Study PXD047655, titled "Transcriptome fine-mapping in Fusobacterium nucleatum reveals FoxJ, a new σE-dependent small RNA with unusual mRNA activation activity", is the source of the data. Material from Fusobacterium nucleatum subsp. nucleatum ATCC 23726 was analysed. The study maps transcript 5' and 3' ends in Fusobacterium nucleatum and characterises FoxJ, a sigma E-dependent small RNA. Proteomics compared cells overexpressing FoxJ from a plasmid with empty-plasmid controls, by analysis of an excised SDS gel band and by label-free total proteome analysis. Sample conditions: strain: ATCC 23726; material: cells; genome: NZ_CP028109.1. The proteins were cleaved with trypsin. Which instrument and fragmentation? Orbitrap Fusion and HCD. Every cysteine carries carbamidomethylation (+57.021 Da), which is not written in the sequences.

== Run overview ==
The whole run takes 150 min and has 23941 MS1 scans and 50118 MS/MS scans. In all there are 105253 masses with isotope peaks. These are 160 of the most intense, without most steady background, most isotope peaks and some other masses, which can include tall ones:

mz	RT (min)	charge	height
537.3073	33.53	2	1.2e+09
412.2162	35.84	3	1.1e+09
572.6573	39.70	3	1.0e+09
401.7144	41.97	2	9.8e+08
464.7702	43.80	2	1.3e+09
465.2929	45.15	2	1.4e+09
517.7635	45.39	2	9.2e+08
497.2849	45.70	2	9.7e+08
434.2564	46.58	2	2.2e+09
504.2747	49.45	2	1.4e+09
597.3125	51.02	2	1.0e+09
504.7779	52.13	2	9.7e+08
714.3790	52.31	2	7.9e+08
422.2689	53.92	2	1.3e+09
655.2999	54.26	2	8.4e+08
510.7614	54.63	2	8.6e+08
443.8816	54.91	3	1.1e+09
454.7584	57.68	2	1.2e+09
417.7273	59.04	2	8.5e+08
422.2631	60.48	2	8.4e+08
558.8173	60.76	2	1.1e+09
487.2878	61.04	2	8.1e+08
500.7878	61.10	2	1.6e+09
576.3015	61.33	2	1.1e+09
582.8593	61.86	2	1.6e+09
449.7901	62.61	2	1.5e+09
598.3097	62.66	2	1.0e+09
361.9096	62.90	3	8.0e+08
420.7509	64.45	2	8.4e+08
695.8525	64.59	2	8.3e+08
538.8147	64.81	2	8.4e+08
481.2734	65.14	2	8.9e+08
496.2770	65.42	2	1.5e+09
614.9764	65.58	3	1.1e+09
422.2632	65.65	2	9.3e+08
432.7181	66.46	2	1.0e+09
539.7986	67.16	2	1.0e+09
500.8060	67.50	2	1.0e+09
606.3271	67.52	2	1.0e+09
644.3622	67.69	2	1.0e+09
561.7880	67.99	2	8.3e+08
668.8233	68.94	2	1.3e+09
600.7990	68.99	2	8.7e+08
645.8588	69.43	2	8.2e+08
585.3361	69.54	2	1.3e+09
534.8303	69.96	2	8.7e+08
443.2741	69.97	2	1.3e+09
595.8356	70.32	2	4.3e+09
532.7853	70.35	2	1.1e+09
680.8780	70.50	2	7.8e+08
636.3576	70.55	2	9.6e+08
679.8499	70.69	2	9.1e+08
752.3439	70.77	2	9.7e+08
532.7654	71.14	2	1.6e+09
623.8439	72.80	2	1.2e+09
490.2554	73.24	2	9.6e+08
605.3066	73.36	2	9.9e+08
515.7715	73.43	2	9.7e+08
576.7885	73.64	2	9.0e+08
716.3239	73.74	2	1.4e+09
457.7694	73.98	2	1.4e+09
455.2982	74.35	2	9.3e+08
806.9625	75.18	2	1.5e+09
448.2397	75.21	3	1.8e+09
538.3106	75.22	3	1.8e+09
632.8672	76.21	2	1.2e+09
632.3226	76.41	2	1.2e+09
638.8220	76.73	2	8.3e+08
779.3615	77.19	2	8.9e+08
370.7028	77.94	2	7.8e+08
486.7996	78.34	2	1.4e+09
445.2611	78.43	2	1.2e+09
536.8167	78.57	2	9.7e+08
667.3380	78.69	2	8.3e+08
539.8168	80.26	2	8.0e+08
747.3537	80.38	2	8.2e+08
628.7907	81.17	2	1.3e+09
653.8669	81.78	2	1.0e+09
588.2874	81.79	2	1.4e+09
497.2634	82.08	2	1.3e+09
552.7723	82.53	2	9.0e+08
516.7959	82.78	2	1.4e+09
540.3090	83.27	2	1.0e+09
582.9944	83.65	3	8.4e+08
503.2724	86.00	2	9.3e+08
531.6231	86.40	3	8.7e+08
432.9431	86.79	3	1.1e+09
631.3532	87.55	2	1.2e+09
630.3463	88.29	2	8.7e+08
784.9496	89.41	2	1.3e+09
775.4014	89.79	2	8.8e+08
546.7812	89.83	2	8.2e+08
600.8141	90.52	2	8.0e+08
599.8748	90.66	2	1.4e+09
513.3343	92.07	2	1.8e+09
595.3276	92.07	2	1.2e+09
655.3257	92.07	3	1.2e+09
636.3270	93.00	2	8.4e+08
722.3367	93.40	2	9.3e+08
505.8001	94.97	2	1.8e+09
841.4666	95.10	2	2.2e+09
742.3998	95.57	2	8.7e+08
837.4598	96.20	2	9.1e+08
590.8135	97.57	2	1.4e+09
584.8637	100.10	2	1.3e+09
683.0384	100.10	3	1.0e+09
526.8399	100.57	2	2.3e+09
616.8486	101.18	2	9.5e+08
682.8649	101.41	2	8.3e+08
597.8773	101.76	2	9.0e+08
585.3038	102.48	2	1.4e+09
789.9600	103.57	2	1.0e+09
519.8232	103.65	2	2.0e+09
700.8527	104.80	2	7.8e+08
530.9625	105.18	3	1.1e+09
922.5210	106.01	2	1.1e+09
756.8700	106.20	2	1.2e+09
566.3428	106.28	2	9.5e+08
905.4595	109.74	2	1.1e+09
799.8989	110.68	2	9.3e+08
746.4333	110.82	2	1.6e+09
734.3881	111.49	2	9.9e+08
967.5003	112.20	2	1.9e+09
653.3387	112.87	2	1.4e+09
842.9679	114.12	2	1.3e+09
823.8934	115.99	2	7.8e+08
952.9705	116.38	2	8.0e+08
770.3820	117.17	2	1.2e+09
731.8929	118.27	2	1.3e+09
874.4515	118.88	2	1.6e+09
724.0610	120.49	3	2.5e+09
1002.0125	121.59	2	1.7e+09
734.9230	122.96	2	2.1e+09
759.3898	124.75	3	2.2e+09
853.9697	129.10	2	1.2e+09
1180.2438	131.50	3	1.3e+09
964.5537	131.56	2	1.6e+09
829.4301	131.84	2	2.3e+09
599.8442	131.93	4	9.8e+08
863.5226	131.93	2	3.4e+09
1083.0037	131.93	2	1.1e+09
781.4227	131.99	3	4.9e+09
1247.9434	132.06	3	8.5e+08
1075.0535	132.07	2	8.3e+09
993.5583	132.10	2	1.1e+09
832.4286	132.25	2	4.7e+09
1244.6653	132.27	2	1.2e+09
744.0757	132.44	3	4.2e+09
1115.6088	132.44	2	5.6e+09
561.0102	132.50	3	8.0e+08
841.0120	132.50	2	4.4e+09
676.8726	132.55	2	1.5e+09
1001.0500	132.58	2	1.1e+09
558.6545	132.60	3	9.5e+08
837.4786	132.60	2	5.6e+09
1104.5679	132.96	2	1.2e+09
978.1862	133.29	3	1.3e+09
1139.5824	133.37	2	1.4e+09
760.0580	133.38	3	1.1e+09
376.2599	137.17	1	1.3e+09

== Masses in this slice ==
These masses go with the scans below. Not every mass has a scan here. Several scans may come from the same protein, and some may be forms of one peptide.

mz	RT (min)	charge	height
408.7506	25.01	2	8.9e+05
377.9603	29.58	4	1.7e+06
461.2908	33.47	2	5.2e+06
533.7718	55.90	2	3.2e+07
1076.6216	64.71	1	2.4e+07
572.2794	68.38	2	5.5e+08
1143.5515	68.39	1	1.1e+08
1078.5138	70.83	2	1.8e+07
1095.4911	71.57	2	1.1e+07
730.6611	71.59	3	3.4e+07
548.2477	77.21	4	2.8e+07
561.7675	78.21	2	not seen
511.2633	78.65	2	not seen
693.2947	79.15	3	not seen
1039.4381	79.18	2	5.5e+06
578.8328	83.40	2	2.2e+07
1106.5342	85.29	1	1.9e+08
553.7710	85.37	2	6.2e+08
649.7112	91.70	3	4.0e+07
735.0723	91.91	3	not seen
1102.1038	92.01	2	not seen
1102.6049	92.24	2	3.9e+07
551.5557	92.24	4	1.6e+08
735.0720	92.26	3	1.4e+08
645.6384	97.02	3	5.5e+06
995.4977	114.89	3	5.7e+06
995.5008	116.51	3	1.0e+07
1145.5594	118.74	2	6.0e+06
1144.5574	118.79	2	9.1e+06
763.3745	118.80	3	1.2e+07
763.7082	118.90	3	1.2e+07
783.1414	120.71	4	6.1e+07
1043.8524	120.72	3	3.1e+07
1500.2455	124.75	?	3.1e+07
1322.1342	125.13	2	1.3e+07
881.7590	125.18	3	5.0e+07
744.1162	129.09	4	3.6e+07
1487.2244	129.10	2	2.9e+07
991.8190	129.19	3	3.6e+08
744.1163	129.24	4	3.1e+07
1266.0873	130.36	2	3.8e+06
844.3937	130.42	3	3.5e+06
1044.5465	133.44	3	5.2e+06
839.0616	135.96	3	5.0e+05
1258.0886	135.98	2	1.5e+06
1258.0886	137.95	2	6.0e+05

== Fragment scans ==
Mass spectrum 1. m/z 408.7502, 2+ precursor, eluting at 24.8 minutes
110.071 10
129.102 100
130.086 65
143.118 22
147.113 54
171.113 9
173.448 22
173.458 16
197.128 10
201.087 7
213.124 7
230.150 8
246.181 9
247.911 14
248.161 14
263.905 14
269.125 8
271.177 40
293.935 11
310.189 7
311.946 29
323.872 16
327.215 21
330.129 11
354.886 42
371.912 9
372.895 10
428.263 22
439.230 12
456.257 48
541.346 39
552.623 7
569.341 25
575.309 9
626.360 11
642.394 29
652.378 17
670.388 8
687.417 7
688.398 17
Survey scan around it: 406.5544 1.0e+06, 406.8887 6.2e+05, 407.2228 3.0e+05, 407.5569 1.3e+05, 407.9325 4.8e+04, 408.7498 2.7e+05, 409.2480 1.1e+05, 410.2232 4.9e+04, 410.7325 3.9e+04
Peaks accounted for: 129.102 y_1-H2O | 130.086 y_1-NH3 | 147.113 y_1 | 456.257 b_4 | 541.346 a_5 | 642.394 a_6 | 569.341 b_5 | 143.118 a_2 | 428.263 a_4 | 327.215 b_3 | 652.378 b_6-H2O | 248.161 y_2 | 439.230 b_4-NH3 | 171.113 b_2 | 230.150 y_2-H2O | 670.388 b_6 | 310.189 b_3-NH3
Proposed sequence: AVRELTK
Probability: 85%
Next best: another sequence or form, probability 15%
From: Tyrosine phenol-lyase (tpl, Q8RHM6)

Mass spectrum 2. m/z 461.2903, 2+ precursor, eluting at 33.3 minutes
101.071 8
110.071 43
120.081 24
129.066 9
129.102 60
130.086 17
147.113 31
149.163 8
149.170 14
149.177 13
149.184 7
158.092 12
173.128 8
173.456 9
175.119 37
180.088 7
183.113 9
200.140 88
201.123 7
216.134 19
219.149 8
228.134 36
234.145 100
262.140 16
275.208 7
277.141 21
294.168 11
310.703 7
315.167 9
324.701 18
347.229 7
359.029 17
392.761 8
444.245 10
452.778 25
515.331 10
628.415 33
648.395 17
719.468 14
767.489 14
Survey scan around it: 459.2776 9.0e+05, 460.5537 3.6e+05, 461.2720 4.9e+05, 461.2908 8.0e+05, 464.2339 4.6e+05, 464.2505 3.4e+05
Peaks accounted for: 110.071 immonium H | 175.119 y_1 | 628.415 y_5 | 452.778 p-NH3 2+ | 277.141 b_2-NH3 | 324.701 b_5 2+ | 648.395 b_5 | 767.489 y_6-NH3 | 158.092 y_1-NH3 | 294.168 b_2 | 515.331 y_4 | 392.761 y_6 2+ | 101.071 immonium Q
Proposed sequence: HRILQVR
Probability: 99%
From: Tyrosine phenol-lyase (tpl, Q8RHM6)

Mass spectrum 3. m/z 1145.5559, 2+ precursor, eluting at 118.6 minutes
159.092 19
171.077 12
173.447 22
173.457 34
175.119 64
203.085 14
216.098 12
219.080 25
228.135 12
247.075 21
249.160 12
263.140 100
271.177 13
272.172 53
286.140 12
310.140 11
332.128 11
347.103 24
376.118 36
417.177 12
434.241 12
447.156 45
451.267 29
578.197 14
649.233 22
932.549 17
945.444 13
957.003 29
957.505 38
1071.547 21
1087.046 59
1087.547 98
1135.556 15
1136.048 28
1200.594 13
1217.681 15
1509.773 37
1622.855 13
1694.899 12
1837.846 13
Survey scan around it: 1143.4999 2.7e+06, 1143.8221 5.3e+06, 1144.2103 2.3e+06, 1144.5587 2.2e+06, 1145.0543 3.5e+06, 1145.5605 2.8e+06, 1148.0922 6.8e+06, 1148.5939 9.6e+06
Peaks accounted for: 1087.547 y_18 2+ iso1 | 175.119 y_1 | 1087.046 y_18 2+ | 447.156 b_4 | 957.505 y_16 2+ iso1 | 1509.773 y_12-NH3 | 376.118 b_3 | 451.267 y_3 | 957.003 y_16 2+ | 1136.048 p-NH3 2+ | 219.080 a_2 | 649.233 b_6 | 247.075 b_2 | 1071.547 y_8 | 1135.556 p-H2O 2+ | 203.085 internal AM | 578.197 b_5 | 1200.594 y_9 | 1837.846 b_16 | 1622.855 y_13-NH3 | 271.177 y_2-NH3 | 434.241 y_3-NH3 | 332.128 internal MEA
Proposed sequence: DMEAMAIGLRESLQYEYIR via the M+2 peak
Probability: 99%
From: Tyrosine phenol-lyase (tpl, Q8RHM6)

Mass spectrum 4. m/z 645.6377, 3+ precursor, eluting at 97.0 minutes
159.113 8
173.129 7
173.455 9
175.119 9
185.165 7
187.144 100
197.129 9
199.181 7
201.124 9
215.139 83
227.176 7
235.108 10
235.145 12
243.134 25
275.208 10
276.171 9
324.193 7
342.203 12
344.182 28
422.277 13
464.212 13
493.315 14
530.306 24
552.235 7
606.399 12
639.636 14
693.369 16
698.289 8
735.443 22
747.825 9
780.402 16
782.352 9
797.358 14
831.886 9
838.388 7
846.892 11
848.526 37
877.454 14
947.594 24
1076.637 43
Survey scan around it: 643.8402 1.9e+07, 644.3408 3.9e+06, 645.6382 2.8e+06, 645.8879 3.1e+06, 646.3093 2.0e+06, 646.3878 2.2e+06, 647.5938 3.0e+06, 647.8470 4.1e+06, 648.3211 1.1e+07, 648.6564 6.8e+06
Peaks accounted for: 215.139 a_2 | 243.134 b_2 | 530.306 y_6 | 693.369 y_7 | 780.402 y_8 | 639.636 p-H2O 3+ | 797.358 y_15 2+ | 877.454 y_9 | 342.203 b_3 | 846.892 y_16 2+ | 175.119 y_1 | 747.825 y_14 2+ | 698.289 y_13 2+ | 324.193 b_3-H2O
Proposed sequence: EIVVVYEGMPSYGGLAGR with a calcium ion in place of two protons (+37.947 Da) (unlocalised)
Probability: 45%
Next best: ELVVVYEGMPSYGGLAGR with a calcium ion in place of two protons (+37.947 Da); the site is not settled, probability 45%
From: Tyrosine phenol-lyase (tpl, Q8RHM6)

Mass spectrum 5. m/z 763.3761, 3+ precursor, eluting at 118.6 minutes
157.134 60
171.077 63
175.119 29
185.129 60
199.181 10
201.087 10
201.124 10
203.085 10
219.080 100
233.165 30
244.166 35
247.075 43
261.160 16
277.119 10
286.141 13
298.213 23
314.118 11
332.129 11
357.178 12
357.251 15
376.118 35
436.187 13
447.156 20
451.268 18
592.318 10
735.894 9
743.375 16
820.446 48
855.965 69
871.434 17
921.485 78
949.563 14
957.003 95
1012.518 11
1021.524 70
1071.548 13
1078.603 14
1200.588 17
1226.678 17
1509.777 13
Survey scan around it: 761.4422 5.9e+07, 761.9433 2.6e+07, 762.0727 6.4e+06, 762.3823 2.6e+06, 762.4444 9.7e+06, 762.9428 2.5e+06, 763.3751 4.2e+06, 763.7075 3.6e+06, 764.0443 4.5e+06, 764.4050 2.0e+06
Peaks accounted for: 219.080 a_2 | 957.003 y_16 2+ | 921.485 y_15 2+ | 1021.524 y_17 2+ | 855.965 y_14 2+ | 157.134 internal AI-CO | 185.129 internal AI | 820.446 y_13 2+ | 247.075 b_2 | 376.118 b_3 | 175.119 y_1 | 447.156 b_4 | 451.268 y_3 | 871.434 y_6 | 1200.588 y_9 | 743.375 y_5 | 1509.777 y_12-NH3 | 1071.548 y_8 | 1012.518 y_17-H2O 2+ | 332.129 internal MEA | 314.118 internal MEA-H2O | 201.087 internal EA | 203.085 internal AM | 201.124 internal SL
Proposed sequence: DMEAMAIGLRESLQYEYIR
Probability: 99%
From: Tyrosine phenol-lyase (tpl, Q8RHM6)

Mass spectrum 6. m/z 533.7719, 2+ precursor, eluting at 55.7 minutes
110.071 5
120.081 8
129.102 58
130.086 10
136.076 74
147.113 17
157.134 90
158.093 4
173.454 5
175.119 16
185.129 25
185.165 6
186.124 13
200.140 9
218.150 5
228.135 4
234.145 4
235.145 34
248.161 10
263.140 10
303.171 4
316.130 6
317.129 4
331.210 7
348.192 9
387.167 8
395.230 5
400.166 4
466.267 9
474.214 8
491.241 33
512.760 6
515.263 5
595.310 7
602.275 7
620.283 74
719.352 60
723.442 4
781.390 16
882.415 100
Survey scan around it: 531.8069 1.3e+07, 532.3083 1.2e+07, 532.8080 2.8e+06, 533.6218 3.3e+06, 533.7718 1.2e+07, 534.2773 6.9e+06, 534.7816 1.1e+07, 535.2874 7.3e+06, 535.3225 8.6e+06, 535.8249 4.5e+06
Peaks accounted for: 882.415 y_7 | 157.134 a_2 | 136.076 immonium Y | 620.283 y_5 | 719.352 y_6 | 235.145 internal YV-CO | 491.241 y_4 | 185.129 b_2 | 175.119 y_1 | 263.140 internal YV | 348.192 b_3 | 474.214 y_4-NH3 | 602.275 y_5-H2O | 331.210 y_3 | 158.093 y_1-NH3 | 317.129 internal CGV
Proposed sequence: AIYVECGVR
Probability: 99%
From: Tyrosine phenol-lyase (tpl, Q8RHM6)

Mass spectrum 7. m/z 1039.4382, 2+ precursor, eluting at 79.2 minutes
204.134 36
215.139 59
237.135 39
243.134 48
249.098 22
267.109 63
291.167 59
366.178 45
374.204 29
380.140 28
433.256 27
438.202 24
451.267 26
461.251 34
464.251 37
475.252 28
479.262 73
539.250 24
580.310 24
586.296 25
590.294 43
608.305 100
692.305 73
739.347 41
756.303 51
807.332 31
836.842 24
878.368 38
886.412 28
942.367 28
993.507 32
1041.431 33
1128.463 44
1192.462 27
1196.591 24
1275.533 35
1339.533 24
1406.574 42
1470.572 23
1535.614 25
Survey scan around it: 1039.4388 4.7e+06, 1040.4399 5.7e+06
Peaks accounted for: 608.305 b_5 | 479.262 b_4 | 692.305 y_7-CH4SO | 267.109 internal HE | 291.167 y_3 | 215.139 a_2 | 756.303 y_7 | 243.134 b_2 | 366.178 internal VHE | 1128.463 y_11-CH4SO | 590.294 b_5-H2O | 1406.574 y_13-CH4SO | 739.347 b_6 | 237.135 internal VH | 878.368 y_9-CH4SO | 204.134 y_2 | 1275.533 y_12-CH4SO | 461.251 b_4-H2O | 1041.431 y_10-CH4SO | 807.332 y_8-CH4SO | 374.204 y_4-CH4SO | 475.252 y_5-CH4SO | 886.412 b_7 | 942.367 y_9 | 1192.462 y_11 | 451.267 a_4 | 1535.614 y_14-CH4SO | 580.310 a_5 | 438.202 y_4 | 1339.533 y_12 | 539.250 y_5 | 1470.572 y_13 | 249.098 internal HE-H2O
Proposed sequence: EIVHEMFSYADGCTM(ox)SGK
Probability: 99%
From: Tyrosine phenol-lyase (tpl, Q8RHM6)

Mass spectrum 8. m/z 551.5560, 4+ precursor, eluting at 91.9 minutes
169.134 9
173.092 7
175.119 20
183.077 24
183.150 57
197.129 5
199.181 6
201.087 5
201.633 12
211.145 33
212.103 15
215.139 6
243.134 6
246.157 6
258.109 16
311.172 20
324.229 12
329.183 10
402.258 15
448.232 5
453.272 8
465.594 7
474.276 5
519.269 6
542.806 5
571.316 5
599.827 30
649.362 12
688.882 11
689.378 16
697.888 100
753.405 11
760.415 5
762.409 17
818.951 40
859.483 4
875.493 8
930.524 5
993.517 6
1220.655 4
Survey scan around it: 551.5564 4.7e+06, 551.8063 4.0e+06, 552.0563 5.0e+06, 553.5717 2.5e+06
Peaks accounted for: 697.888 y_13 2+ | 183.150 internal PI-CO | 818.951 y_15 2+ | 211.145 internal PI | 599.827 y_11 2+ | 183.077 b_2-H2O | 311.172 internal PVGG | 175.119 y_1 | 762.409 y_14 2+ | 258.109 b_3 | 689.378 y_13-NH3 2+ | 402.258 y_3 | 201.633 y_3 2+ | 324.229 internal PIL | 649.362 y_12 2+ | 753.405 y_14-H2O 2+ | 688.882 y_13-H2O 2+ | 169.134 internal VP-CO | 875.493 y_16 2+ | 453.272 internal PILE | 465.594 y_13 3+ | 173.092 a_2 | 519.269 internal PVGGHA | 243.134 internal LE | 215.139 internal LE-CO | 201.087 b_2 | 930.524 y_8-NH3 | 542.806 y_9 2+ | 571.316 y_10 2+ | 448.232 internal PVGGH | 760.415 y_6-NH3 | 474.276 y_8 2+ | 197.129 internal VP | 859.483 y_7-NH3
Proposed sequence: EAGVPILEPVGGHAVFLDARR
Probability: 99%
From: Tyrosine phenol-lyase (tpl, Q8RHM6)

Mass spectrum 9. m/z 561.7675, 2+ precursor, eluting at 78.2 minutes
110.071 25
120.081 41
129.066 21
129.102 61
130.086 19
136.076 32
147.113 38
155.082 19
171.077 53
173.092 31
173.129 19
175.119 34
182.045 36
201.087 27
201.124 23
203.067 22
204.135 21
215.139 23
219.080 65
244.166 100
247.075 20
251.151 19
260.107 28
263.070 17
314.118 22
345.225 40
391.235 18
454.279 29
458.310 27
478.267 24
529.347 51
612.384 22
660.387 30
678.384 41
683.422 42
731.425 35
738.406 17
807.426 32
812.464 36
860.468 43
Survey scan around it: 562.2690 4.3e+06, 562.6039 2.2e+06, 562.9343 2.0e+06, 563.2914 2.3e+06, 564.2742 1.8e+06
Peaks accounted for: 529.347 y_5 | 860.468 y_8 | 345.225 y_3 | 731.425 y_7 | 175.119 y_1 | 660.387 y_6 | 458.310 y_4 | 263.070 b_2
Proposed sequence: DM(ox)EAMAIGLR
Probability: 99%
From: Tyrosine phenol-lyase (tpl, Q8RHM6)

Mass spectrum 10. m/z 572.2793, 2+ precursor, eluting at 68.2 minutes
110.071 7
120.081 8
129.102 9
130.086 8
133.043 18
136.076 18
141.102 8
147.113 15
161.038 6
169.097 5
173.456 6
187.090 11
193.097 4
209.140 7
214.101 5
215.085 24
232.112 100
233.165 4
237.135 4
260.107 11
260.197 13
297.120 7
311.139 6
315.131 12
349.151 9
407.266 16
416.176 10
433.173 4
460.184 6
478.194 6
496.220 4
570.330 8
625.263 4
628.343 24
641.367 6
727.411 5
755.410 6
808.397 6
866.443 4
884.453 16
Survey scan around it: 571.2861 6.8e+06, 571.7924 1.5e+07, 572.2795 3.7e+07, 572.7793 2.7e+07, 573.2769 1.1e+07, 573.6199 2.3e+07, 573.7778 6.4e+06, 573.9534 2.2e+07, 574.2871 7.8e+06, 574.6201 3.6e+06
Peaks accounted for: 232.112 a_2 | 136.076 immonium Y | 133.043 a_1 | 884.453 y_7 | 407.266 y_3 | 147.113 y_1 | 260.197 y_2 | 315.131 internal ENA | 260.107 b_2 | 349.151 internal NAY | 129.102 y_1-H2O | 120.081 immonium F | 570.330 y_4 | 130.086 y_1-NH3 | 297.120 internal ENA-H2O | 755.410 y_6 | 478.194 internal ENAY | 641.367 y_5 | 311.139 internal YF | 496.220 internal NAYF | 866.443 y_7-H2O
Proposed sequence: CVENAYFIK
Probability: 99%
From: Tyrosine phenol-lyase (tpl, Q8RHM6)

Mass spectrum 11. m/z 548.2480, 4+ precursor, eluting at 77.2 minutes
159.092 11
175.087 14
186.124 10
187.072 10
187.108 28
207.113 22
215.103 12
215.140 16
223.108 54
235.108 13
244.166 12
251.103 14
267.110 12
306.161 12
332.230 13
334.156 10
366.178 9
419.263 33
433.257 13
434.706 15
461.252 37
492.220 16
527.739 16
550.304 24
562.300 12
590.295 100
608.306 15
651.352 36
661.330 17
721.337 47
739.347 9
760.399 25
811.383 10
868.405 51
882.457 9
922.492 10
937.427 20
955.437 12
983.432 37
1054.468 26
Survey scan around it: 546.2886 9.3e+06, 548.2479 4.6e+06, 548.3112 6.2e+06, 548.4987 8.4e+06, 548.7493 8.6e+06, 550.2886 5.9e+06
Compared with scan 7, the neutral mass is about 112.10 Da heavier. The peaks in common include that scan's b_5 and b_6. Shifted by that mass: scan 7's y_4 to 550.304 (y_5 here), y_5 to 651.352 (y_6 here), y_7 to 868.405 (y_8 here), y_9 to 1054.468 (y_10 here).
Peaks accounted for: 590.295 b_5-H2O | 223.108 internal SY-CO | 868.405 y_8 | 721.337 b_6-H2O | 461.252 b_4-H2O | 983.432 y_9 | 651.352 y_6 | 419.263 y_4 | 1054.468 y_10 | 550.304 y_5 | 207.113 internal FS-CO | 215.140 a_2 | 492.220 y_9 2+ | 527.739 y_10 2+ | 434.706 y_8 2+ | 608.306 b_5 | 251.103 internal SY | 235.108 internal FS | 332.230 y_3 | 955.437 b_8-H2O | 267.110 internal HE | 811.383 y_7 | 187.072 internal AD | 186.124 internal GK | 366.178 internal VHE | 739.347 b_6
Proposed sequence: EIVHEMFSYADGCTMSGKK
Probability: 99%
From: Tyrosine phenol-lyase (tpl, Q8RHM6)

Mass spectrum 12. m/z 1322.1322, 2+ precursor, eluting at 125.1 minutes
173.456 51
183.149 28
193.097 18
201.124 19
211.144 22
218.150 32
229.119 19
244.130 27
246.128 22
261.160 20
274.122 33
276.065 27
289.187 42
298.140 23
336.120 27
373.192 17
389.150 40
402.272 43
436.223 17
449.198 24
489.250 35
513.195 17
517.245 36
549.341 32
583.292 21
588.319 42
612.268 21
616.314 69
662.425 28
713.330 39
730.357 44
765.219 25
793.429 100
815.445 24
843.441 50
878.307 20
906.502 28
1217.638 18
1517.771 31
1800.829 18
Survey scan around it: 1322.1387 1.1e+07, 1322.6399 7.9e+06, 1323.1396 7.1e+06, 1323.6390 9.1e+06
Peaks accounted for: 616.314 b_5 | 843.441 b_7 | 730.357 b_6 | 402.272 y_4 | 289.187 y_3 | 588.319 a_5 | 389.150 internal DCL | 713.330 b_6-NH3 | 517.245 b_4 | 489.250 a_4 | 274.122 internal CL | 549.341 y_5 | 218.150 y_2 | 906.502 y_8 | 662.425 y_6 | 244.130 b_2 | 276.065 internal DC | 815.445 a_7 | 246.128 internal CL-CO | 261.160 internal FL | 201.124 y_2-NH3 | 229.119 internal DL | 1800.829 y_16 | 1217.638 b_11 | 373.192 internal CLV
Proposed sequence: KDCLVNIGGFLCMNDEDLFLAAK
Probability: 99%
From: Tyrosine phenol-lyase (tpl, Q8RHM6)

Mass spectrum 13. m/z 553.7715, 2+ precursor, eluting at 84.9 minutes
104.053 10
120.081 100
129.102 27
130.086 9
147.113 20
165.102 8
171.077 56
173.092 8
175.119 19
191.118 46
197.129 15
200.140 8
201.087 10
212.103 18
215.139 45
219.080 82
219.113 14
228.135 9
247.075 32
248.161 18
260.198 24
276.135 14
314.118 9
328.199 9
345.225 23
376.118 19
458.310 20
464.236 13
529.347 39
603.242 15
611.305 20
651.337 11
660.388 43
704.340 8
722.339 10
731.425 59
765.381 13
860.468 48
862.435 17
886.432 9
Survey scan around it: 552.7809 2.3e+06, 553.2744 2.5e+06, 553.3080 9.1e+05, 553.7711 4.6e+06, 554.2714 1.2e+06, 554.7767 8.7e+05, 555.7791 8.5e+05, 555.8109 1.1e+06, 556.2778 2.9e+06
Compared with scan 9, the neutral mass is about 15.99 Da lighter. Shared peaks include scan 9's y_1, y_3, y_4, y_5, y_6, y_7 and y_8. Moved by the same mass: scan 9's b_2 to 247.075.
Peaks accounted for: 219.080 a_2 | 731.425 y_7 | 860.468 y_8 | 660.388 y_6 | 529.347 y_5 | 247.075 b_2 | 345.225 y_3 | 458.310 y_4 | 376.118 b_3 | 175.119 y_1 | 201.087 internal EA | 104.053 immonium M | 328.199 y_3-NH3 | 173.092 internal EA-CO
Proposed sequence: DMEAMAIGLR
Probability: 99%
From: Tyrosine phenol-lyase (tpl, Q8RHM6)

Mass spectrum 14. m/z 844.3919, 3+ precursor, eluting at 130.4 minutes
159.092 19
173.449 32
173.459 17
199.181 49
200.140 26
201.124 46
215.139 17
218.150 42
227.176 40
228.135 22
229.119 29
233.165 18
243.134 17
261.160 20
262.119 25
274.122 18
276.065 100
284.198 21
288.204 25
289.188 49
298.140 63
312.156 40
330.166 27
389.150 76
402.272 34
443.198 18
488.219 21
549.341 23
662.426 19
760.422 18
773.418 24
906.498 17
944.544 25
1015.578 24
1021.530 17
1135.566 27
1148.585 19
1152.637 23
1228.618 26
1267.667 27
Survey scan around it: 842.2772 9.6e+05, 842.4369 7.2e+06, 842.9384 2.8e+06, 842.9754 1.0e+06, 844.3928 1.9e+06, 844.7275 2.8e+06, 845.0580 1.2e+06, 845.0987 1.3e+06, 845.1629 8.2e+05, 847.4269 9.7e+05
Against scan 12, the neutral mass is about 112.10 Da lighter. Recurring here: that scan's y_2, y_3, y_4, y_5, y_6 and y_8.
Peaks accounted for: 276.065 b_2 | 389.150 b_3 | 289.188 y_3 | 201.124 y_2-NH3 | 218.150 y_2 | 402.272 y_4 | 229.119 internal DL | 1135.566 y_10 | 200.140 y_2-H2O | 262.119 internal GGF | 549.341 y_5 | 228.135 internal NI | 488.219 b_4 | 261.160 internal FL | 662.426 y_6 | 760.422 y_7-NH3 | 233.165 internal FL-CO | 274.122 internal CL | 1021.530 y_9 | 906.498 y_8
Proposed sequence: DCLVNIGGFLCM(ox)NDEDLFLAAK
Probability: 99%
From: Tyrosine phenol-lyase (tpl, Q8RHM6)

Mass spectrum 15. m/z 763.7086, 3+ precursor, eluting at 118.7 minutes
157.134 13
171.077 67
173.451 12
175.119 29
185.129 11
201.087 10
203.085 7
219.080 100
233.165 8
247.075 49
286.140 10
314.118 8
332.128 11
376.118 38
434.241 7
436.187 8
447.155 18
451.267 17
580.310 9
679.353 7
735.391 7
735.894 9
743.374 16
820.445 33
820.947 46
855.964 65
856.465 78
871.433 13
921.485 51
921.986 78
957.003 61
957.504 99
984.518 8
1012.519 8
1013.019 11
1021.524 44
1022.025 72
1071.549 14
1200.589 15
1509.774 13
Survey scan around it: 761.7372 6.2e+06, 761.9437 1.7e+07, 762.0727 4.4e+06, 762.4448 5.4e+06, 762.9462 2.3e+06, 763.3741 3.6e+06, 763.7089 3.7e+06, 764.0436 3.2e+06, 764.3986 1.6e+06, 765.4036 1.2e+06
Peaks accounted for: 219.080 a_2 | 957.504 y_16 2+ iso1 | 921.986 y_15 2+ iso1 | 856.465 y_14 2+ iso1 | 1022.025 y_17 2+ iso1 | 855.964 y_14 2+ | 957.003 y_16 2+ | 921.485 y_15 2+ | 247.075 b_2 | 820.947 y_13 2+ iso1 | 1021.524 y_17 2+ | 376.118 b_3 | 820.445 y_13 2+ | 175.119 y_1 | 447.155 b_4 | 451.267 y_3 | 743.374 y_5 | 1200.589 y_9 | 1071.549 y_8 | 871.433 y_6 | 157.134 internal AI-CO | 1509.774 y_12-NH3 | 1013.019 y_17-NH3 2+ | 332.128 internal MEA | 185.129 internal AI | 201.087 internal EA | 580.310 y_4 | 735.894 y_11 2+ iso1 | 984.518 y_7 | 1012.519 y_17-H2O 2+ | 314.118 internal MEA-H2O | 203.085 internal AM | 735.391 y_11 2+ | 434.241 y_3-NH3
Proposed sequence: DMEAMAIGLRESLQYEYIR via the M+1 peak
Probability: 99%
From: Tyrosine phenol-lyase (tpl, Q8RHM6)

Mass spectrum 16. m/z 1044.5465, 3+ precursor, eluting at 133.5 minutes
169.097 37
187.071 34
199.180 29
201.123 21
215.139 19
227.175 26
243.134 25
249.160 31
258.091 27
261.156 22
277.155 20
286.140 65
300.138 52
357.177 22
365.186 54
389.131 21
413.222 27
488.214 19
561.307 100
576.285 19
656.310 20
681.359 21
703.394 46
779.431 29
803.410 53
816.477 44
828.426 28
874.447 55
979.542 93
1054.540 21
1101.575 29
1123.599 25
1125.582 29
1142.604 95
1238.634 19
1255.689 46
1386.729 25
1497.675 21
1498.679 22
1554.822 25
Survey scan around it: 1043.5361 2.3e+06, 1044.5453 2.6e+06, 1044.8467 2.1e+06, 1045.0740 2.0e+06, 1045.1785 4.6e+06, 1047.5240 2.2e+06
Peaks accounted for: 561.307 y_5 | 874.447 y_9 | 365.186 y_3 | 803.410 y_8 | 199.180 a_2 | 1125.582 b_11 | 1101.575 y_11 | 227.175 b_2 | 357.177 internal ENI | 1054.540 b_10
Proposed sequence: LIDEVGAENIAYVCLAVTVNLAGGQPVSMK
Probability: 90%
From: Tyrosine phenol-lyase (tpl, Q8RHM6)
Further peaks fit a co-eluting peptide: DAVVASMIIAEMATTFENNGSSIYNEIIK (3+), giving 187.071 b_2 | 286.140 b_3 | 779.431 y_6 | 979.542 y_8 | 1123.599 y_10

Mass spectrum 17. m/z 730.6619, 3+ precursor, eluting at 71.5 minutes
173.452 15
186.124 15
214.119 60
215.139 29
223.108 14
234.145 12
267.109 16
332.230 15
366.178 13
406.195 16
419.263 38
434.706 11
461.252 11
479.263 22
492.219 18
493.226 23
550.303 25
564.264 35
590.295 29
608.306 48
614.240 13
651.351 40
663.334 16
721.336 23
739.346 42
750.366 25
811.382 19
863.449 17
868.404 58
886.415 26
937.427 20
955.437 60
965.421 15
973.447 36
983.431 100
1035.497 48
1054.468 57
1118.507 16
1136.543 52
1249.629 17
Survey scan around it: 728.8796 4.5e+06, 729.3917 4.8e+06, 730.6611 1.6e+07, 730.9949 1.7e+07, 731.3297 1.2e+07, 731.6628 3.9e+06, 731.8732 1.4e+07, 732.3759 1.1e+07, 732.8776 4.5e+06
The same neutral mass as scan 11, in a different charge state, but 6 min earlier. The peaks in common include scan 11's y_5, y_6, y_7, y_8, y_8 2+, y_9, y_9 2+ and y_10.
Peaks accounted for: 983.431 y_9 | 955.437 b_8-H2O | 868.404 y_8 | 1054.468 y_10 | 608.306 b_5 | 739.346 b_6 | 651.351 y_6 | 419.263 y_4 | 973.447 b_8 | 215.139 a_2 | 590.295 b_5-H2O | 886.415 b_7 | 550.303 y_5 | 721.336 b_6-H2O | 479.263 b_4 | 811.382 y_7 | 492.219 y_9 2+ | 406.195 y_7 2+ | 1118.507 b_9-H2O | 267.109 internal HE | 965.421 y_9-H2O | 186.124 internal GK | 332.230 y_3 | 366.178 internal VHE | 434.706 y_8 2+ | 461.252 b_4-H2O
Proposed sequence: EIVHEMFSYADGCTMSGKK
Probability: 99%
From: Tyrosine phenol-lyase (tpl, Q8RHM6)

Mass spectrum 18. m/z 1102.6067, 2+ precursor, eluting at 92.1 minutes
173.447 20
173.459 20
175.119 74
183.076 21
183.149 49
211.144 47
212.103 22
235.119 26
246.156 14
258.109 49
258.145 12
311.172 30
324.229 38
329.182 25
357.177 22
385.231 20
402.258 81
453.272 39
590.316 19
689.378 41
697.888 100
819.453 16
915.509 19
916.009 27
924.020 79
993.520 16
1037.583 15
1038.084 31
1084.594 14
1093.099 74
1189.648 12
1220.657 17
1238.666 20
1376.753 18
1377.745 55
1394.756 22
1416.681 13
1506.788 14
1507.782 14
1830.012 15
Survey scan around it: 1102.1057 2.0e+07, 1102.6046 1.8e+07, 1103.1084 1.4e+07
Peaks accounted for: 697.888 y_13 2+ | 402.258 y_3 | 924.020 y_17 2+ | 175.119 y_1 | 1093.099 p-H2O 2+ | 1377.745 y_13-NH3 | 258.109 b_3 | 183.149 internal PI-CO | 211.144 internal PI | 689.378 y_13-NH3 2+ | 453.272 internal PILE | 324.229 internal PIL | 1038.084 y_20 2+ iso1 | 311.172 internal PVGG | 916.009 y_17-NH3 2+ iso1 | 329.182 a_4 | 357.177 b_4 | 1394.756 y_13 | 183.076 b_2-H2O | 385.231 y_3-NH3 | 1238.666 b_13-H2O | 915.509 y_17-NH3 2+ | 1376.753 y_13-H2O | 1830.012 y_17-NH3 | 1037.583 y_20 2+ | 1507.782 y_14-NH3 iso1 | 1084.594 y_9 | 1506.788 y_14-NH3
Proposed sequence: EAGVPILEPVGGHAVFLDARR via the M+1 peak
Probability: 90%
From: Tyrosine phenol-lyase (tpl, Q8RHM6)

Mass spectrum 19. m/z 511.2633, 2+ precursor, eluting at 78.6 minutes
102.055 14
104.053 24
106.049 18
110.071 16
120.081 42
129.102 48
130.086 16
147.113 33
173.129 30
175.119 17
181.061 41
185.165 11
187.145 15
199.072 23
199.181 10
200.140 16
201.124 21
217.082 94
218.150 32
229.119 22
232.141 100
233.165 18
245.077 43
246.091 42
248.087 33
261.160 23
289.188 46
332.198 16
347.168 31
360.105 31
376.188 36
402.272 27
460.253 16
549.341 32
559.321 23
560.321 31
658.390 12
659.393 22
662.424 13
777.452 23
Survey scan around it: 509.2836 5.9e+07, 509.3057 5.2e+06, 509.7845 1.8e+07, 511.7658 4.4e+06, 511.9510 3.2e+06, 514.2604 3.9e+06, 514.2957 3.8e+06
Against scan 12, the neutral mass is about 1621.74 Da lighter. Shared peaks include scan 12's y_2, y_3, y_4, y_5 and y_6.
Peaks accounted for: 217.082 a_2 | 129.102 y_1-H2O | 289.188 y_3 | 245.077 b_2 | 120.081 immonium F | 376.188 internal DLF | 147.113 y_1 | 549.341 y_5 | 218.150 y_2 | 360.105 b_3 | 402.272 y_4 | 777.452 y_7 | 201.124 y_2-NH3 | 200.140 y_2-H2O | 130.086 y_1-NH3 | 332.198 internal FLA | 102.055 immonium E | 662.424 y_6
Proposed sequence: DEDLFLAAK
Probability: 99%
From: Tyrosine phenol-lyase (tpl, Q8RHM6)

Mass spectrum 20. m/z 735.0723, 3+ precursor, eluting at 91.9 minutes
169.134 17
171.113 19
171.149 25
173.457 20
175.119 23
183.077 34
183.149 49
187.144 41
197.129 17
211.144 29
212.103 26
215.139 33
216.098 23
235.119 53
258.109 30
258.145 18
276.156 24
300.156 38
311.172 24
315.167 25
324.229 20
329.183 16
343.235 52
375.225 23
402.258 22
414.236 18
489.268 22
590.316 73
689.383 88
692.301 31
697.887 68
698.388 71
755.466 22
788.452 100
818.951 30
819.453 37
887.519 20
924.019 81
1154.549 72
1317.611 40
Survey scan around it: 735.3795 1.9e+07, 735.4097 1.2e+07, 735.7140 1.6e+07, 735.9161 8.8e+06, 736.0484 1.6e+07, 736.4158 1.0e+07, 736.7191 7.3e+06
Same neutral mass as scan 8, in a different charge state and at about the same time. The peaks in common include that scan's b_3, y_1, y_3, y_13 2+ and y_15 2+.
Peaks accounted for: 924.019 y_17 2+ | 698.388 y_13 2+ iso1 | 697.887 y_13 2+ | 300.156 internal LDA | 819.453 y_15 2+ iso1 | 183.077 b_2-H2O | 258.109 b_3 | 818.951 y_15 2+ | 311.172 internal PVGG | 175.119 y_1 | 402.258 y_3 | 324.229 internal PIL
Proposed sequence: EAGVPILEPVGGHAVFLDARR
Probability: 90%
From: Tyrosine phenol-lyase (tpl, Q8RHM6)

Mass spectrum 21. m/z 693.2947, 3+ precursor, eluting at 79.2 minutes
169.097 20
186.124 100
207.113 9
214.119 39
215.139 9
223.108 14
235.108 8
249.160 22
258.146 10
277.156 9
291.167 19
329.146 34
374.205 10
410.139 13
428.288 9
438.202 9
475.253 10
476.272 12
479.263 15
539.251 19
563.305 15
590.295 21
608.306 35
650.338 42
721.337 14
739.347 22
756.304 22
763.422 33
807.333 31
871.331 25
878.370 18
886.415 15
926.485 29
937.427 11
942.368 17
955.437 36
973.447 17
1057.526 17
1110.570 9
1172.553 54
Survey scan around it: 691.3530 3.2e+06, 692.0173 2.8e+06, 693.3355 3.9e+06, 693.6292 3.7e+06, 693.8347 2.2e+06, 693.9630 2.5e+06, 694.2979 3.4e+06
The same neutral mass as scan 7, in a different charge state and at about the same time. Shared peaks include scan 7's b_5, b_6, b_7, y_3, y_4, y_5, y_7 and y_9.
Peaks accounted for: 186.124 y_2-H2O | 955.437 b_8-H2O | 608.306 b_5 | 807.333 y_8-CH4SO | 871.331 y_8 | 756.304 y_7 | 739.347 b_6 | 590.295 b_5-H2O | 539.251 y_5 | 291.167 y_3 | 878.370 y_9-CH4SO | 942.368 y_9 | 973.447 b_8 | 479.263 b_4 | 886.415 b_7 | 721.337 b_6-H2O | 475.253 y_5-CH4SO | 374.205 y_4-CH4SO | 215.139 a_2 | 438.202 y_4
Proposed sequence: EIVHEMFSYADGCTM(ox)SGK
Probability: 99%
From: Tyrosine phenol-lyase (tpl, Q8RHM6)
Further peaks fit a co-eluting peptide: NVDMYLSSSLEK (2+), giving 214.119 b_2 | 329.146 b_3 | 476.272 y_4 | 563.305 y_5 | 650.338 y_6 | 763.422 y_7 | 926.485 y_8 | 1057.526 y_9 | 1172.553 y_10

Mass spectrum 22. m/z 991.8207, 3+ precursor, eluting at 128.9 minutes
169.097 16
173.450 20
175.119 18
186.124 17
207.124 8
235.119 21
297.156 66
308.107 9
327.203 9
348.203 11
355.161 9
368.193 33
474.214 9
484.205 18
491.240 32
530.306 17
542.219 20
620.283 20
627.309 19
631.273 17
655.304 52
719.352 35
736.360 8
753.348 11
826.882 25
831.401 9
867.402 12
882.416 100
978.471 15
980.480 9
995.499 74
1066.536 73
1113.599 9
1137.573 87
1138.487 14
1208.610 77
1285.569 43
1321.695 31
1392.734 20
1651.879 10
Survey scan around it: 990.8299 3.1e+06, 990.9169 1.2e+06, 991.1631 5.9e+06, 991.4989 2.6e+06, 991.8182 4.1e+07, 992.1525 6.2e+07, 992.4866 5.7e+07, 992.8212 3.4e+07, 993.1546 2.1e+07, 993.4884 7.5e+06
Compared with scan 6, the neutral mass is about 1906.91 Da heavier. Shared peaks include scan 6's y_1, y_4, y_5, y_6 and y_7.
Peaks accounted for: 882.416 y_7 | 1137.573 y_10 | 1208.610 y_11 | 995.499 y_8 | 1066.536 y_9 | 297.156 internal PAQ | 655.304 b_5 | 1285.569 b_10 | 719.352 y_6 | 368.193 internal PAQA | 491.240 y_4 | 1321.695 y_12 | 826.882 b_14 2+ | 235.119 internal PH | 620.283 y_5 | 542.219 b_4 | 1392.734 y_13 | 627.309 a_5 | 175.119 y_1 | 484.205 internal PQEE | 631.273 internal PQEEF | 169.097 internal PA | 978.471 y_8-NH3 | 348.203 internal PHI | 355.161 internal PQE | 474.214 y_4-NH3 | 308.107 b_2 | 327.203 internal ALAA | 207.124 internal PH-CO
Proposed sequence: FCPHIPQEEFPAQALAAAIYVECGVR
Probability: 99%
From: Tyrosine phenol-lyase (tpl, Q8RHM6)
Further peaks fit a co-eluting peptide: HQEIIDMIETLPAEQLNNELIGQLGR (3+), giving 530.306 y_5 | 736.360 b_6 | 867.402 b_7 | 1113.599 y_10 | 1651.879 y_15

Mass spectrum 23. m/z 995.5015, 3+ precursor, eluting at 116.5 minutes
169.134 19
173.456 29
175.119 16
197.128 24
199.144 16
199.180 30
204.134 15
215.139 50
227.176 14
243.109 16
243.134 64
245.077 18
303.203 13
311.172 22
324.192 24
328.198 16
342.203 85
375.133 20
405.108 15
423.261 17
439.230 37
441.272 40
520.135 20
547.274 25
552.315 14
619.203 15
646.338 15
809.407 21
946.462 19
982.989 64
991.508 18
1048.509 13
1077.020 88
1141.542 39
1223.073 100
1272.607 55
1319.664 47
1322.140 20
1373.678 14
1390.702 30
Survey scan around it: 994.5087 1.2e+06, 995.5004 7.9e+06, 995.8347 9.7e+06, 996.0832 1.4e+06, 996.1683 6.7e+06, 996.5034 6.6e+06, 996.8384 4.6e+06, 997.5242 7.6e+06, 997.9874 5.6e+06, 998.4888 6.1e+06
Peaks accounted for: 1223.073 y_23 2+ | 1077.020 y_21 2+ | 342.203 b_3 | 243.134 b_2 | 982.989 y_19 2+ | 1272.607 y_24 2+ | 215.139 a_2 | 1319.664 y_12 | 441.272 b_4 | 1141.542 y_22 2+ | 1390.702 y_13 | 324.192 b_3-H2O | 809.407 y_16 2+ | 1322.140 y_25 2+ | 991.508 y_9 | 423.261 b_4-H2O | 328.198 y_3-NH3 | 199.144 internal VV | 175.119 y_1 | 1373.678 y_13-NH3 | 1048.509 y_20 2+
Proposed sequence: EIVVVYEGMPSYGGLAGRDMEAMAIGLR
Probability: 90%
From: Tyrosine phenol-lyase (tpl, Q8RHM6)

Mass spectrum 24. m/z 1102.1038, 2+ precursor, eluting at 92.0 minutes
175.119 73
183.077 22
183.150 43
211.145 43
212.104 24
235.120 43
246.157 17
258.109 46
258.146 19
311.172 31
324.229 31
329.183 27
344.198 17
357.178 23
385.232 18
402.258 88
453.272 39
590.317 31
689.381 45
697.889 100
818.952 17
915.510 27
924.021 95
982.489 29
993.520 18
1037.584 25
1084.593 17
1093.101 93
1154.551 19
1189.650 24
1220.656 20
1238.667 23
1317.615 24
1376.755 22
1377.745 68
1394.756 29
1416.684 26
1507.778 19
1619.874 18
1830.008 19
The same neutral mass as scan 8, at another charge and at about the same time. Shared peaks include that scan's b_3, y_1, y_3, y_13 2+ and y_15 2+.
Peaks accounted for: 697.889 y_13 2+ | 924.021 y_17 2+ | 1093.101 p-H2O 2+ | 402.258 y_3 | 175.119 y_1 | 1377.745 y_13-NH3 | 258.109 b_3 | 689.381 y_13-NH3 2+ | 183.150 internal PI-CO | 211.145 internal PI | 453.272 internal PILE | 324.229 internal PIL | 311.172 internal PVGG | 915.510 y_17-NH3 2+ | 329.183 a_4 | 1037.584 y_20 2+ | 1238.667 b_13-H2O | 357.178 b_4 | 183.077 b_2-H2O | 1376.755 y_13-H2O | 1830.008 y_17-NH3 | 385.232 y_3-NH3 | 1619.874 y_15-NH3 | 818.952 y_15 2+
Proposed sequence: EAGVPILEPVGGHAVFLDARR
Probability: 90%
From: Tyrosine phenol-lyase (tpl, Q8RHM6)
Further peaks fit a co-eluting peptide: LTFTPHIDGGDYVVVTNVEK (2+), giving 590.317 y_5 | 1154.551 b_11 | 1317.615 b_12 | 1416.684 b_13 | 1507.778 y_14

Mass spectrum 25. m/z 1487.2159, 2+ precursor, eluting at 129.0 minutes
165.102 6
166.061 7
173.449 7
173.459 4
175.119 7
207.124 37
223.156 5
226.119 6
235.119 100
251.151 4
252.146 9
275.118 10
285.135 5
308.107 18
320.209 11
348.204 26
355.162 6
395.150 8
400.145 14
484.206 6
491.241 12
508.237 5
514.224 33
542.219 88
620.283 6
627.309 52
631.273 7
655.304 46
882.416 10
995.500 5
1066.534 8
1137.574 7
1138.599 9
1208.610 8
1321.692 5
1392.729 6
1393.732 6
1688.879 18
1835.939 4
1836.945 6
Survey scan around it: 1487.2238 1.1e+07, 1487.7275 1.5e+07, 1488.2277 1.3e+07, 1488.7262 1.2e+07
Same neutral mass as scan 22, at another charge and at about the same time. Shared peaks include that scan's y_5, y_7, y_8, y_9, y_10, y_11, y_12 and y_13.
Peaks accounted for: 542.219 b_4 | 627.309 a_5 | 655.304 b_5 | 514.224 a_4 | 348.204 internal PHI | 1688.879 y_16 | 308.107 b_2 | 491.241 y_4 | 882.416 y_7 | 395.150 internal CPH | 1208.610 y_11 | 1066.534 y_9 | 175.119 y_1 | 631.273 internal PQEEF | 1137.574 y_10 | 355.162 internal PQE | 1393.732 y_13 iso1 | 484.206 internal PQEE | 1392.729 y_13 | 620.283 y_5 | 1836.945 y_17 iso1 | 508.237 internal CPHI | 1321.692 y_12 | 995.500 y_8 | 1835.939 y_17
Proposed sequence: FCPHIPQEEFPAQALAAAIYVECGVR
Probability: 90%
From: Tyrosine phenol-lyase (tpl, Q8RHM6)

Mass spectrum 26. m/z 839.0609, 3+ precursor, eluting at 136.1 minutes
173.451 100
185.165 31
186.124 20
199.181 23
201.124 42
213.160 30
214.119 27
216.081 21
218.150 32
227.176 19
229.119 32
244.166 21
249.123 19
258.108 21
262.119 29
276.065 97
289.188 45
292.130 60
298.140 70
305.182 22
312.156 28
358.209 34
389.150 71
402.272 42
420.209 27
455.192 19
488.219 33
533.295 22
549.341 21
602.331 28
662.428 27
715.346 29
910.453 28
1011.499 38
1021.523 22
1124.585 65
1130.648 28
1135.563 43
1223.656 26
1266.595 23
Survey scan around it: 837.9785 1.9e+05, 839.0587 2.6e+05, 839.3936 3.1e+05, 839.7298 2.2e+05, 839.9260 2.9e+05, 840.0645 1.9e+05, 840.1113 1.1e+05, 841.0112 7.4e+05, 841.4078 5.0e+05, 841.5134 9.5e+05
Relative to scan 14, this peptide measures about 15.99 Da lighter. The peaks in common include that scan's b_4, y_2, y_3, y_4, y_5, y_6, y_9 and y_10.
Peaks accounted for: 276.065 b_2 | 389.150 b_3 | 289.188 y_3 | 1135.563 y_10 | 402.272 y_4 | 201.124 y_2-NH3 | 488.219 b_4 | 218.150 y_2 | 262.119 internal GGF | 715.346 b_6 | 662.428 y_6 | 1266.595 y_11 | 1021.523 y_9 | 549.341 y_5
Proposed sequence: DCLVNIGGFLCMNDEDLFLAAK
Probability: 99%
From: Tyrosine phenol-lyase (tpl, Q8RHM6)

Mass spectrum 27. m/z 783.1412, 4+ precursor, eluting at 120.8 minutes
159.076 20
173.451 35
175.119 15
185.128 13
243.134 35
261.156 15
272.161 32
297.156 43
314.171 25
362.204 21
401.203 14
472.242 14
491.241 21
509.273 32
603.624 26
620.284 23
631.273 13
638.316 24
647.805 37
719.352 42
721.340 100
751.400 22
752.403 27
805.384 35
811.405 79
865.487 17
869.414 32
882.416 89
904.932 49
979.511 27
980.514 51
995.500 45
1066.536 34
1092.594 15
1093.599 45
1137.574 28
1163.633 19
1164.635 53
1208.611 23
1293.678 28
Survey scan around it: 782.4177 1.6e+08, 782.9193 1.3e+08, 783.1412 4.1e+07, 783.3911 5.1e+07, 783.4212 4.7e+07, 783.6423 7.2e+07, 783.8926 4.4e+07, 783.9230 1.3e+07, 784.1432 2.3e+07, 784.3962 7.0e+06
Compared with scan 22, the neutral mass is about 156.10 Da heavier. The peaks in common include that scan's y_4, y_5, y_6, y_7, y_8, y_9, y_10 and y_11. Shifted by that mass, divided by the ion's charge: scan 22's b_5 to 811.405 (b_6 here), b_14 2+ to 904.932 (b_15 2+ here).
Peaks accounted for: 721.340 b_11 2+ | 882.416 y_7 | 811.405 b_6 | 904.932 b_15 2+ | 995.500 y_8 | 297.156 internal PAQ | 719.352 y_6 | 647.805 b_10 2+ | 805.384 b_13 2+ | 1066.536 y_9 | 869.414 b_14 2+ | 1137.574 y_10 | 603.624 b_15 3+ | 1208.611 y_11 | 620.284 y_5 | 491.241 y_4 | 175.119 y_1 | 185.128 internal AL | 631.273 internal PQEEF
Proposed sequence: RFCPHIPQEEFPAQALAAAIYVECGVR
Probability: 99%
From: Tyrosine phenol-lyase (tpl, Q8RHM6)
Further peaks fit a co-eluting peptide: SALEALDILEFTNK (2+), giving 159.076 b_2 | 261.156 y_2 | 272.161 b_3 | 362.204 y_3 | 401.203 b_4 | 472.242 b_5 | 509.273 y_4 | 638.316 y_5 | 751.400 y_6 | 979.511 y_8 | 1092.594 y_9 | 1163.633 y_10

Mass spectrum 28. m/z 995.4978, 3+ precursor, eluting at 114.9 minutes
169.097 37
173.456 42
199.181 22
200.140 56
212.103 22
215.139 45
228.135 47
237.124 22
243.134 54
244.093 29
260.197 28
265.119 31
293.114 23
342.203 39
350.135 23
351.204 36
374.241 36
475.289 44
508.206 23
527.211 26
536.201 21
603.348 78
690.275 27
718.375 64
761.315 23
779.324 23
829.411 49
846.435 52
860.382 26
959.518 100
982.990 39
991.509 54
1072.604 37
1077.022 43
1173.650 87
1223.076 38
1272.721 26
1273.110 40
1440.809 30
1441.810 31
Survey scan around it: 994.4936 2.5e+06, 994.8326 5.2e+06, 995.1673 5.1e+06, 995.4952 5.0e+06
Same precursor as scan 23, but 2 min earlier. Shared peaks include that scan's b_2, b_3, y_9, y_19 2+, y_21 2+ and y_23 2+.
Peaks accounted for: 991.509 y_9 | 243.134 b_2 | 215.139 a_2 | 1077.022 y_21 2+ | 982.990 y_19 2+ | 342.203 b_3 | 1223.076 y_23 2+
Proposed sequence: EIVVVYEGMPSYGGLAGRDMEAMAIGLR
Probability: 60%
Next best: another sequence or form, probability 40%
From: Tyrosine phenol-lyase (tpl, Q8RHM6), if the peptide is right
Further peaks fit a co-eluting peptide: ATADGEYAVGVTYENPAVTLLQDGATNLK (3+), giving 260.197 y_2 | 374.241 y_3 | 475.289 y_4 | 603.348 y_6 | 718.375 y_7 | 779.324 b_8 | 846.435 y_8 | 959.518 y_9 | 1072.604 y_10 | 1173.650 y_11 | 1272.721 y_12 | 1440.809 y_14

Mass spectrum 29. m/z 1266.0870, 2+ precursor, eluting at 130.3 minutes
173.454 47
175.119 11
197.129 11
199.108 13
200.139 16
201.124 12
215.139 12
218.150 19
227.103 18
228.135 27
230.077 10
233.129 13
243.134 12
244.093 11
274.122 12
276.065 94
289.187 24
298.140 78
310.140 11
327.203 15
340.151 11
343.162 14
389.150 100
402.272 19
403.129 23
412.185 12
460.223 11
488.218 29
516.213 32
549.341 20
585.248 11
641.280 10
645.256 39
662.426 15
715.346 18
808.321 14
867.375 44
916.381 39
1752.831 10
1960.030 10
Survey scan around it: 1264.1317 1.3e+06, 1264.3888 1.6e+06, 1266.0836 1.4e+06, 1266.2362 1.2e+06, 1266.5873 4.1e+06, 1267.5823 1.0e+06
Same neutral mass as scan 14, in a different charge state and at about the same time. Shared peaks include that scan's b_2, b_3, b_4, y_2, y_3, y_4, y_5 and y_6.
Peaks accounted for: 389.150 b_3 | 276.065 b_2 | 488.218 b_4 | 228.135 internal IGG | 289.187 y_3 | 549.341 y_5 | 402.272 y_4 | 218.150 y_2 | 715.346 b_6 | 200.139 y_2-H2O | 662.426 y_6 | 327.203 internal LVN | 201.124 y_2-NH3 | 460.223 a_4 | 1752.831 y_16-CH4SO
Proposed sequence: DCLVNIGGFLCM(ox)NDEDLFLAAK
Probability: 90%
From: Tyrosine phenol-lyase (tpl, Q8RHM6)

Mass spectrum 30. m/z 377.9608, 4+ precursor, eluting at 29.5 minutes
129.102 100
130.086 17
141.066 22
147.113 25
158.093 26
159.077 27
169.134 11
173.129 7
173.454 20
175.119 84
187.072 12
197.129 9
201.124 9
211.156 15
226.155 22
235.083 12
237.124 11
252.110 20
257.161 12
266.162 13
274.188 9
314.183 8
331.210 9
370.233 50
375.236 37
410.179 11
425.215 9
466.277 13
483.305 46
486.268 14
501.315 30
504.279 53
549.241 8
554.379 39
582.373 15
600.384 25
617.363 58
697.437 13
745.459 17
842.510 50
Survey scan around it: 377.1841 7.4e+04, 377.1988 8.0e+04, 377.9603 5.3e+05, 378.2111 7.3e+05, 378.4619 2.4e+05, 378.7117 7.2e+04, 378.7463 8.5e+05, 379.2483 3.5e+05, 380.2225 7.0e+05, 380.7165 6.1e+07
Peaks accounted for: 175.119 y_1 | 617.363 y_5 | 504.279 y_4 | 842.510 y_7 | 375.236 y_3 | 159.077 b_2 | 158.093 y_1-NH3 | 141.066 b_2-H2O | 226.155 internal KP | 252.110 internal NH | 745.459 y_6 | 486.268 y_4-H2O | 266.162 internal HK | 187.072 internal GE | 257.161 y_2-NH3 | 201.124 internal TV | 274.188 y_2 | 173.129 internal TV-CO
Proposed sequence: TGENHKPKLETVR
Probability: 99%
From: Tyrosine phenol-lyase (tpl, Q8RHM6)
Further peaks fit a co-eluting peptide: RVAVGVR (2+), giving 331.210 y_3 | 483.305 b_5 | 501.315 y_5 | 582.373 b_6 | 600.384 y_6

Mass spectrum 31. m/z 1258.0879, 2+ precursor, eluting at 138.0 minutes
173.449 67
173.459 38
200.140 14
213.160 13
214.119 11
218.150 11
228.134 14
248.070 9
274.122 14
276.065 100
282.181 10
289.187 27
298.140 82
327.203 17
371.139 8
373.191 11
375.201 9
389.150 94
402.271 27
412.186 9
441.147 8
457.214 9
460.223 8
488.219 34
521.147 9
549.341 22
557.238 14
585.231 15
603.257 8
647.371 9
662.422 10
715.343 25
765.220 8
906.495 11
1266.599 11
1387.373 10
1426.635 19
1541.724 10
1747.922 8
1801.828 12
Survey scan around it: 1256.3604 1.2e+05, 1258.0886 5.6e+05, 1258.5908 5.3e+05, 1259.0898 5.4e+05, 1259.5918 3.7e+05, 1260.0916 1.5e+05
Same neutral mass as scan 26, at another charge, but 2 min later. Shared peaks include scan 26's b_4, b_6, y_2, y_3, y_4, y_5, y_6 and y_11.
Peaks accounted for: 276.065 b_2 | 389.150 b_3 | 488.219 b_4 | 289.187 y_3 | 402.271 y_4 | 715.343 b_6 | 549.341 y_5 | 1426.635 y_12 | 327.203 internal LVN | 585.231 b_5-NH3 | 228.134 internal NI | 274.122 internal CL | 200.140 y_2-H2O | 213.160 internal LV | 906.495 y_8 | 218.150 y_2 | 1266.599 y_11 | 373.191 internal CLV | 214.119 internal VN | 662.422 y_6 | 521.147 internal CMND | 248.070 a_2 | 375.201 internal IGGF | 460.223 a_4 | 371.139 b_3-H2O
Proposed sequence: DCLVNIGGFLCMNDEDLFLAAK
Probability: 99%
From: Tyrosine phenol-lyase (tpl, Q8RHM6)

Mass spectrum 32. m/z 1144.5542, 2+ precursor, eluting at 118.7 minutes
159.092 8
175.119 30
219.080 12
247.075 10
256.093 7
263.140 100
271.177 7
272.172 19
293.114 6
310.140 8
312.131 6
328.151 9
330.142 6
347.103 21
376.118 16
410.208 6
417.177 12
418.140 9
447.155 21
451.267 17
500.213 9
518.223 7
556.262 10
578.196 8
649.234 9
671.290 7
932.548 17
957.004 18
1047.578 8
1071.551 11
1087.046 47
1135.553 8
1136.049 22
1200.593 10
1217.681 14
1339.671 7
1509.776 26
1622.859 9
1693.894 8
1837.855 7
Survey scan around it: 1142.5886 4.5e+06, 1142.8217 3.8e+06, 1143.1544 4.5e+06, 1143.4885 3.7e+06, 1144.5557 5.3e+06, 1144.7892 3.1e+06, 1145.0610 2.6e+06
The same neutral mass as scan 5, at another charge and at about the same time. The peaks in common include scan 5's b_2, b_3, b_4, y_1, y_3, y_8, y_9 and y_16 2+.
Peaks accounted for: 1087.046 y_18 2+ | 175.119 y_1 | 1509.776 y_12-NH3 | 1136.049 p-NH3 2+ | 447.155 b_4 | 957.004 y_16 2+ | 451.267 y_3 | 376.118 b_3 | 219.080 a_2 | 1071.551 y_8 | 247.075 b_2 | 1200.593 y_9 | 649.234 b_6 | 1622.859 y_13-NH3 | 1135.553 p-H2O 2+ | 578.196 b_5 | 1693.894 y_14-NH3 | 1837.855 b_16 | 271.177 y_2-NH3 | 1339.671 y_10-NH3 | 293.114 internal YE
Proposed sequence: DMEAMAIGLRESLQYEYIR
Probability: 99%
From: Tyrosine phenol-lyase (tpl, Q8RHM6)

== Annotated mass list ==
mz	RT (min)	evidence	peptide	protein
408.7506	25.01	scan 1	AVRELTK	tpl
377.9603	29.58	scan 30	TGENHKPKLETVR	tpl
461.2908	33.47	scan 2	HRILQVR	tpl
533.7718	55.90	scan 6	AIYVECGVR	tpl
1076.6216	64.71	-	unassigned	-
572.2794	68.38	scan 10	CVENAYFIK	tpl
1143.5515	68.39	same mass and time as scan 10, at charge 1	CVENAYFIK	tpl
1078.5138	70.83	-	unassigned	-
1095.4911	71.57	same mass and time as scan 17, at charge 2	EIVHEMFSYADGCTMSGKK	tpl
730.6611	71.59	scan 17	EIVHEMFSYADGCTMSGKK	tpl
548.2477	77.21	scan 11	EIVHEMFSYADGCTMSGKK	tpl
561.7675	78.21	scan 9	DM(ox)EAMAIGLR	tpl
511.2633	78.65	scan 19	DEDLFLAAK	tpl
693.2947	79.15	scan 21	EIVHEMFSYADGCTM(ox)SGK	tpl
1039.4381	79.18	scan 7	EIVHEMFSYADGCTM(ox)SGK	tpl
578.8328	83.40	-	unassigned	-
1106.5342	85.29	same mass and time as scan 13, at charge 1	DMEAMAIGLR	tpl
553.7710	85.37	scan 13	DMEAMAIGLR	tpl
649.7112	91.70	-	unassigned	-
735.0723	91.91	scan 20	EAGVPILEPVGGHAVFLDARR	tpl
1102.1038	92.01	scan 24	EAGVPILEPVGGHAVFLDARR	tpl
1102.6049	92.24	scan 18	EAGVPILEPVGGHAVFLDARR via the M+1 peak	tpl
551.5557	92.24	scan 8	EAGVPILEPVGGHAVFLDARR	tpl
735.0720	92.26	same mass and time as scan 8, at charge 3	EAGVPILEPVGGHAVFLDARR	tpl
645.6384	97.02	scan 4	EIVVVYEGMPSYGGLAGR + a calcium ion in place of two protons (+37.947 Da) (site open) (I or L uncertain)	tpl
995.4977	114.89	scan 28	EIVVVYEGMPSYGGLAGRDMEAMAIGLR (uncertain)	tpl, if the peptide is right
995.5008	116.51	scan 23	EIVVVYEGMPSYGGLAGRDMEAMAIGLR	tpl
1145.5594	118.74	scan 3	DMEAMAIGLRESLQYEYIR via the M+2 peak	tpl
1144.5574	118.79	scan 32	DMEAMAIGLRESLQYEYIR	tpl
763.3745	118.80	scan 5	DMEAMAIGLRESLQYEYIR	tpl
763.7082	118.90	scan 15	DMEAMAIGLRESLQYEYIR via the M+1 peak	tpl
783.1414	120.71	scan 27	RFCPHIPQEEFPAQALAAAIYVECGVR	tpl
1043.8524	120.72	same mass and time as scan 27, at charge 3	RFCPHIPQEEFPAQALAAAIYVECGVR	tpl
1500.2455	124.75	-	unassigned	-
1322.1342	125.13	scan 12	KDCLVNIGGFLCMNDEDLFLAAK	tpl
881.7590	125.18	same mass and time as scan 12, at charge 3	KDCLVNIGGFLCMNDEDLFLAAK	tpl
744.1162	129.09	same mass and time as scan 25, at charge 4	FCPHIPQEEFPAQALAAAIYVECGVR	tpl
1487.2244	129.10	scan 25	FCPHIPQEEFPAQALAAAIYVECGVR	tpl
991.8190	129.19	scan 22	FCPHIPQEEFPAQALAAAIYVECGVR	tpl
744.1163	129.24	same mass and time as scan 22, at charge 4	FCPHIPQEEFPAQALAAAIYVECGVR	tpl
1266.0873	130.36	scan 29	DCLVNIGGFLCM(ox)NDEDLFLAAK	tpl
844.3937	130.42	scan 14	DCLVNIGGFLCM(ox)NDEDLFLAAK	tpl
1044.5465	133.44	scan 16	LIDEVGAENIAYVCLAVTVNLAGGQPVSMK	tpl
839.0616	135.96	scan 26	DCLVNIGGFLCMNDEDLFLAAK	tpl
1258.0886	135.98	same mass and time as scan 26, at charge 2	DCLVNIGGFLCMNDEDLFLAAK	tpl
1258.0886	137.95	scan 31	DCLVNIGGFLCMNDEDLFLAAK	tpl

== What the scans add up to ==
- Scans 1, 2, 3, 4, 5, 6, 7, 8, 9, 10, 11, 12, 13, 14, 15, 16, 17, 18, 19, 20, 21, 22, 23, 24, 25, 26, 27, 29, 30, 31 and 32: 18 peptides of Tyrosine phenol-lyase (tpl, Q8RHM6). These scans cover residues 169-198, 202-208, 221-229, 242-326, 334-380 and 395-407 of its 460 residues. Scan 28 may belong here too.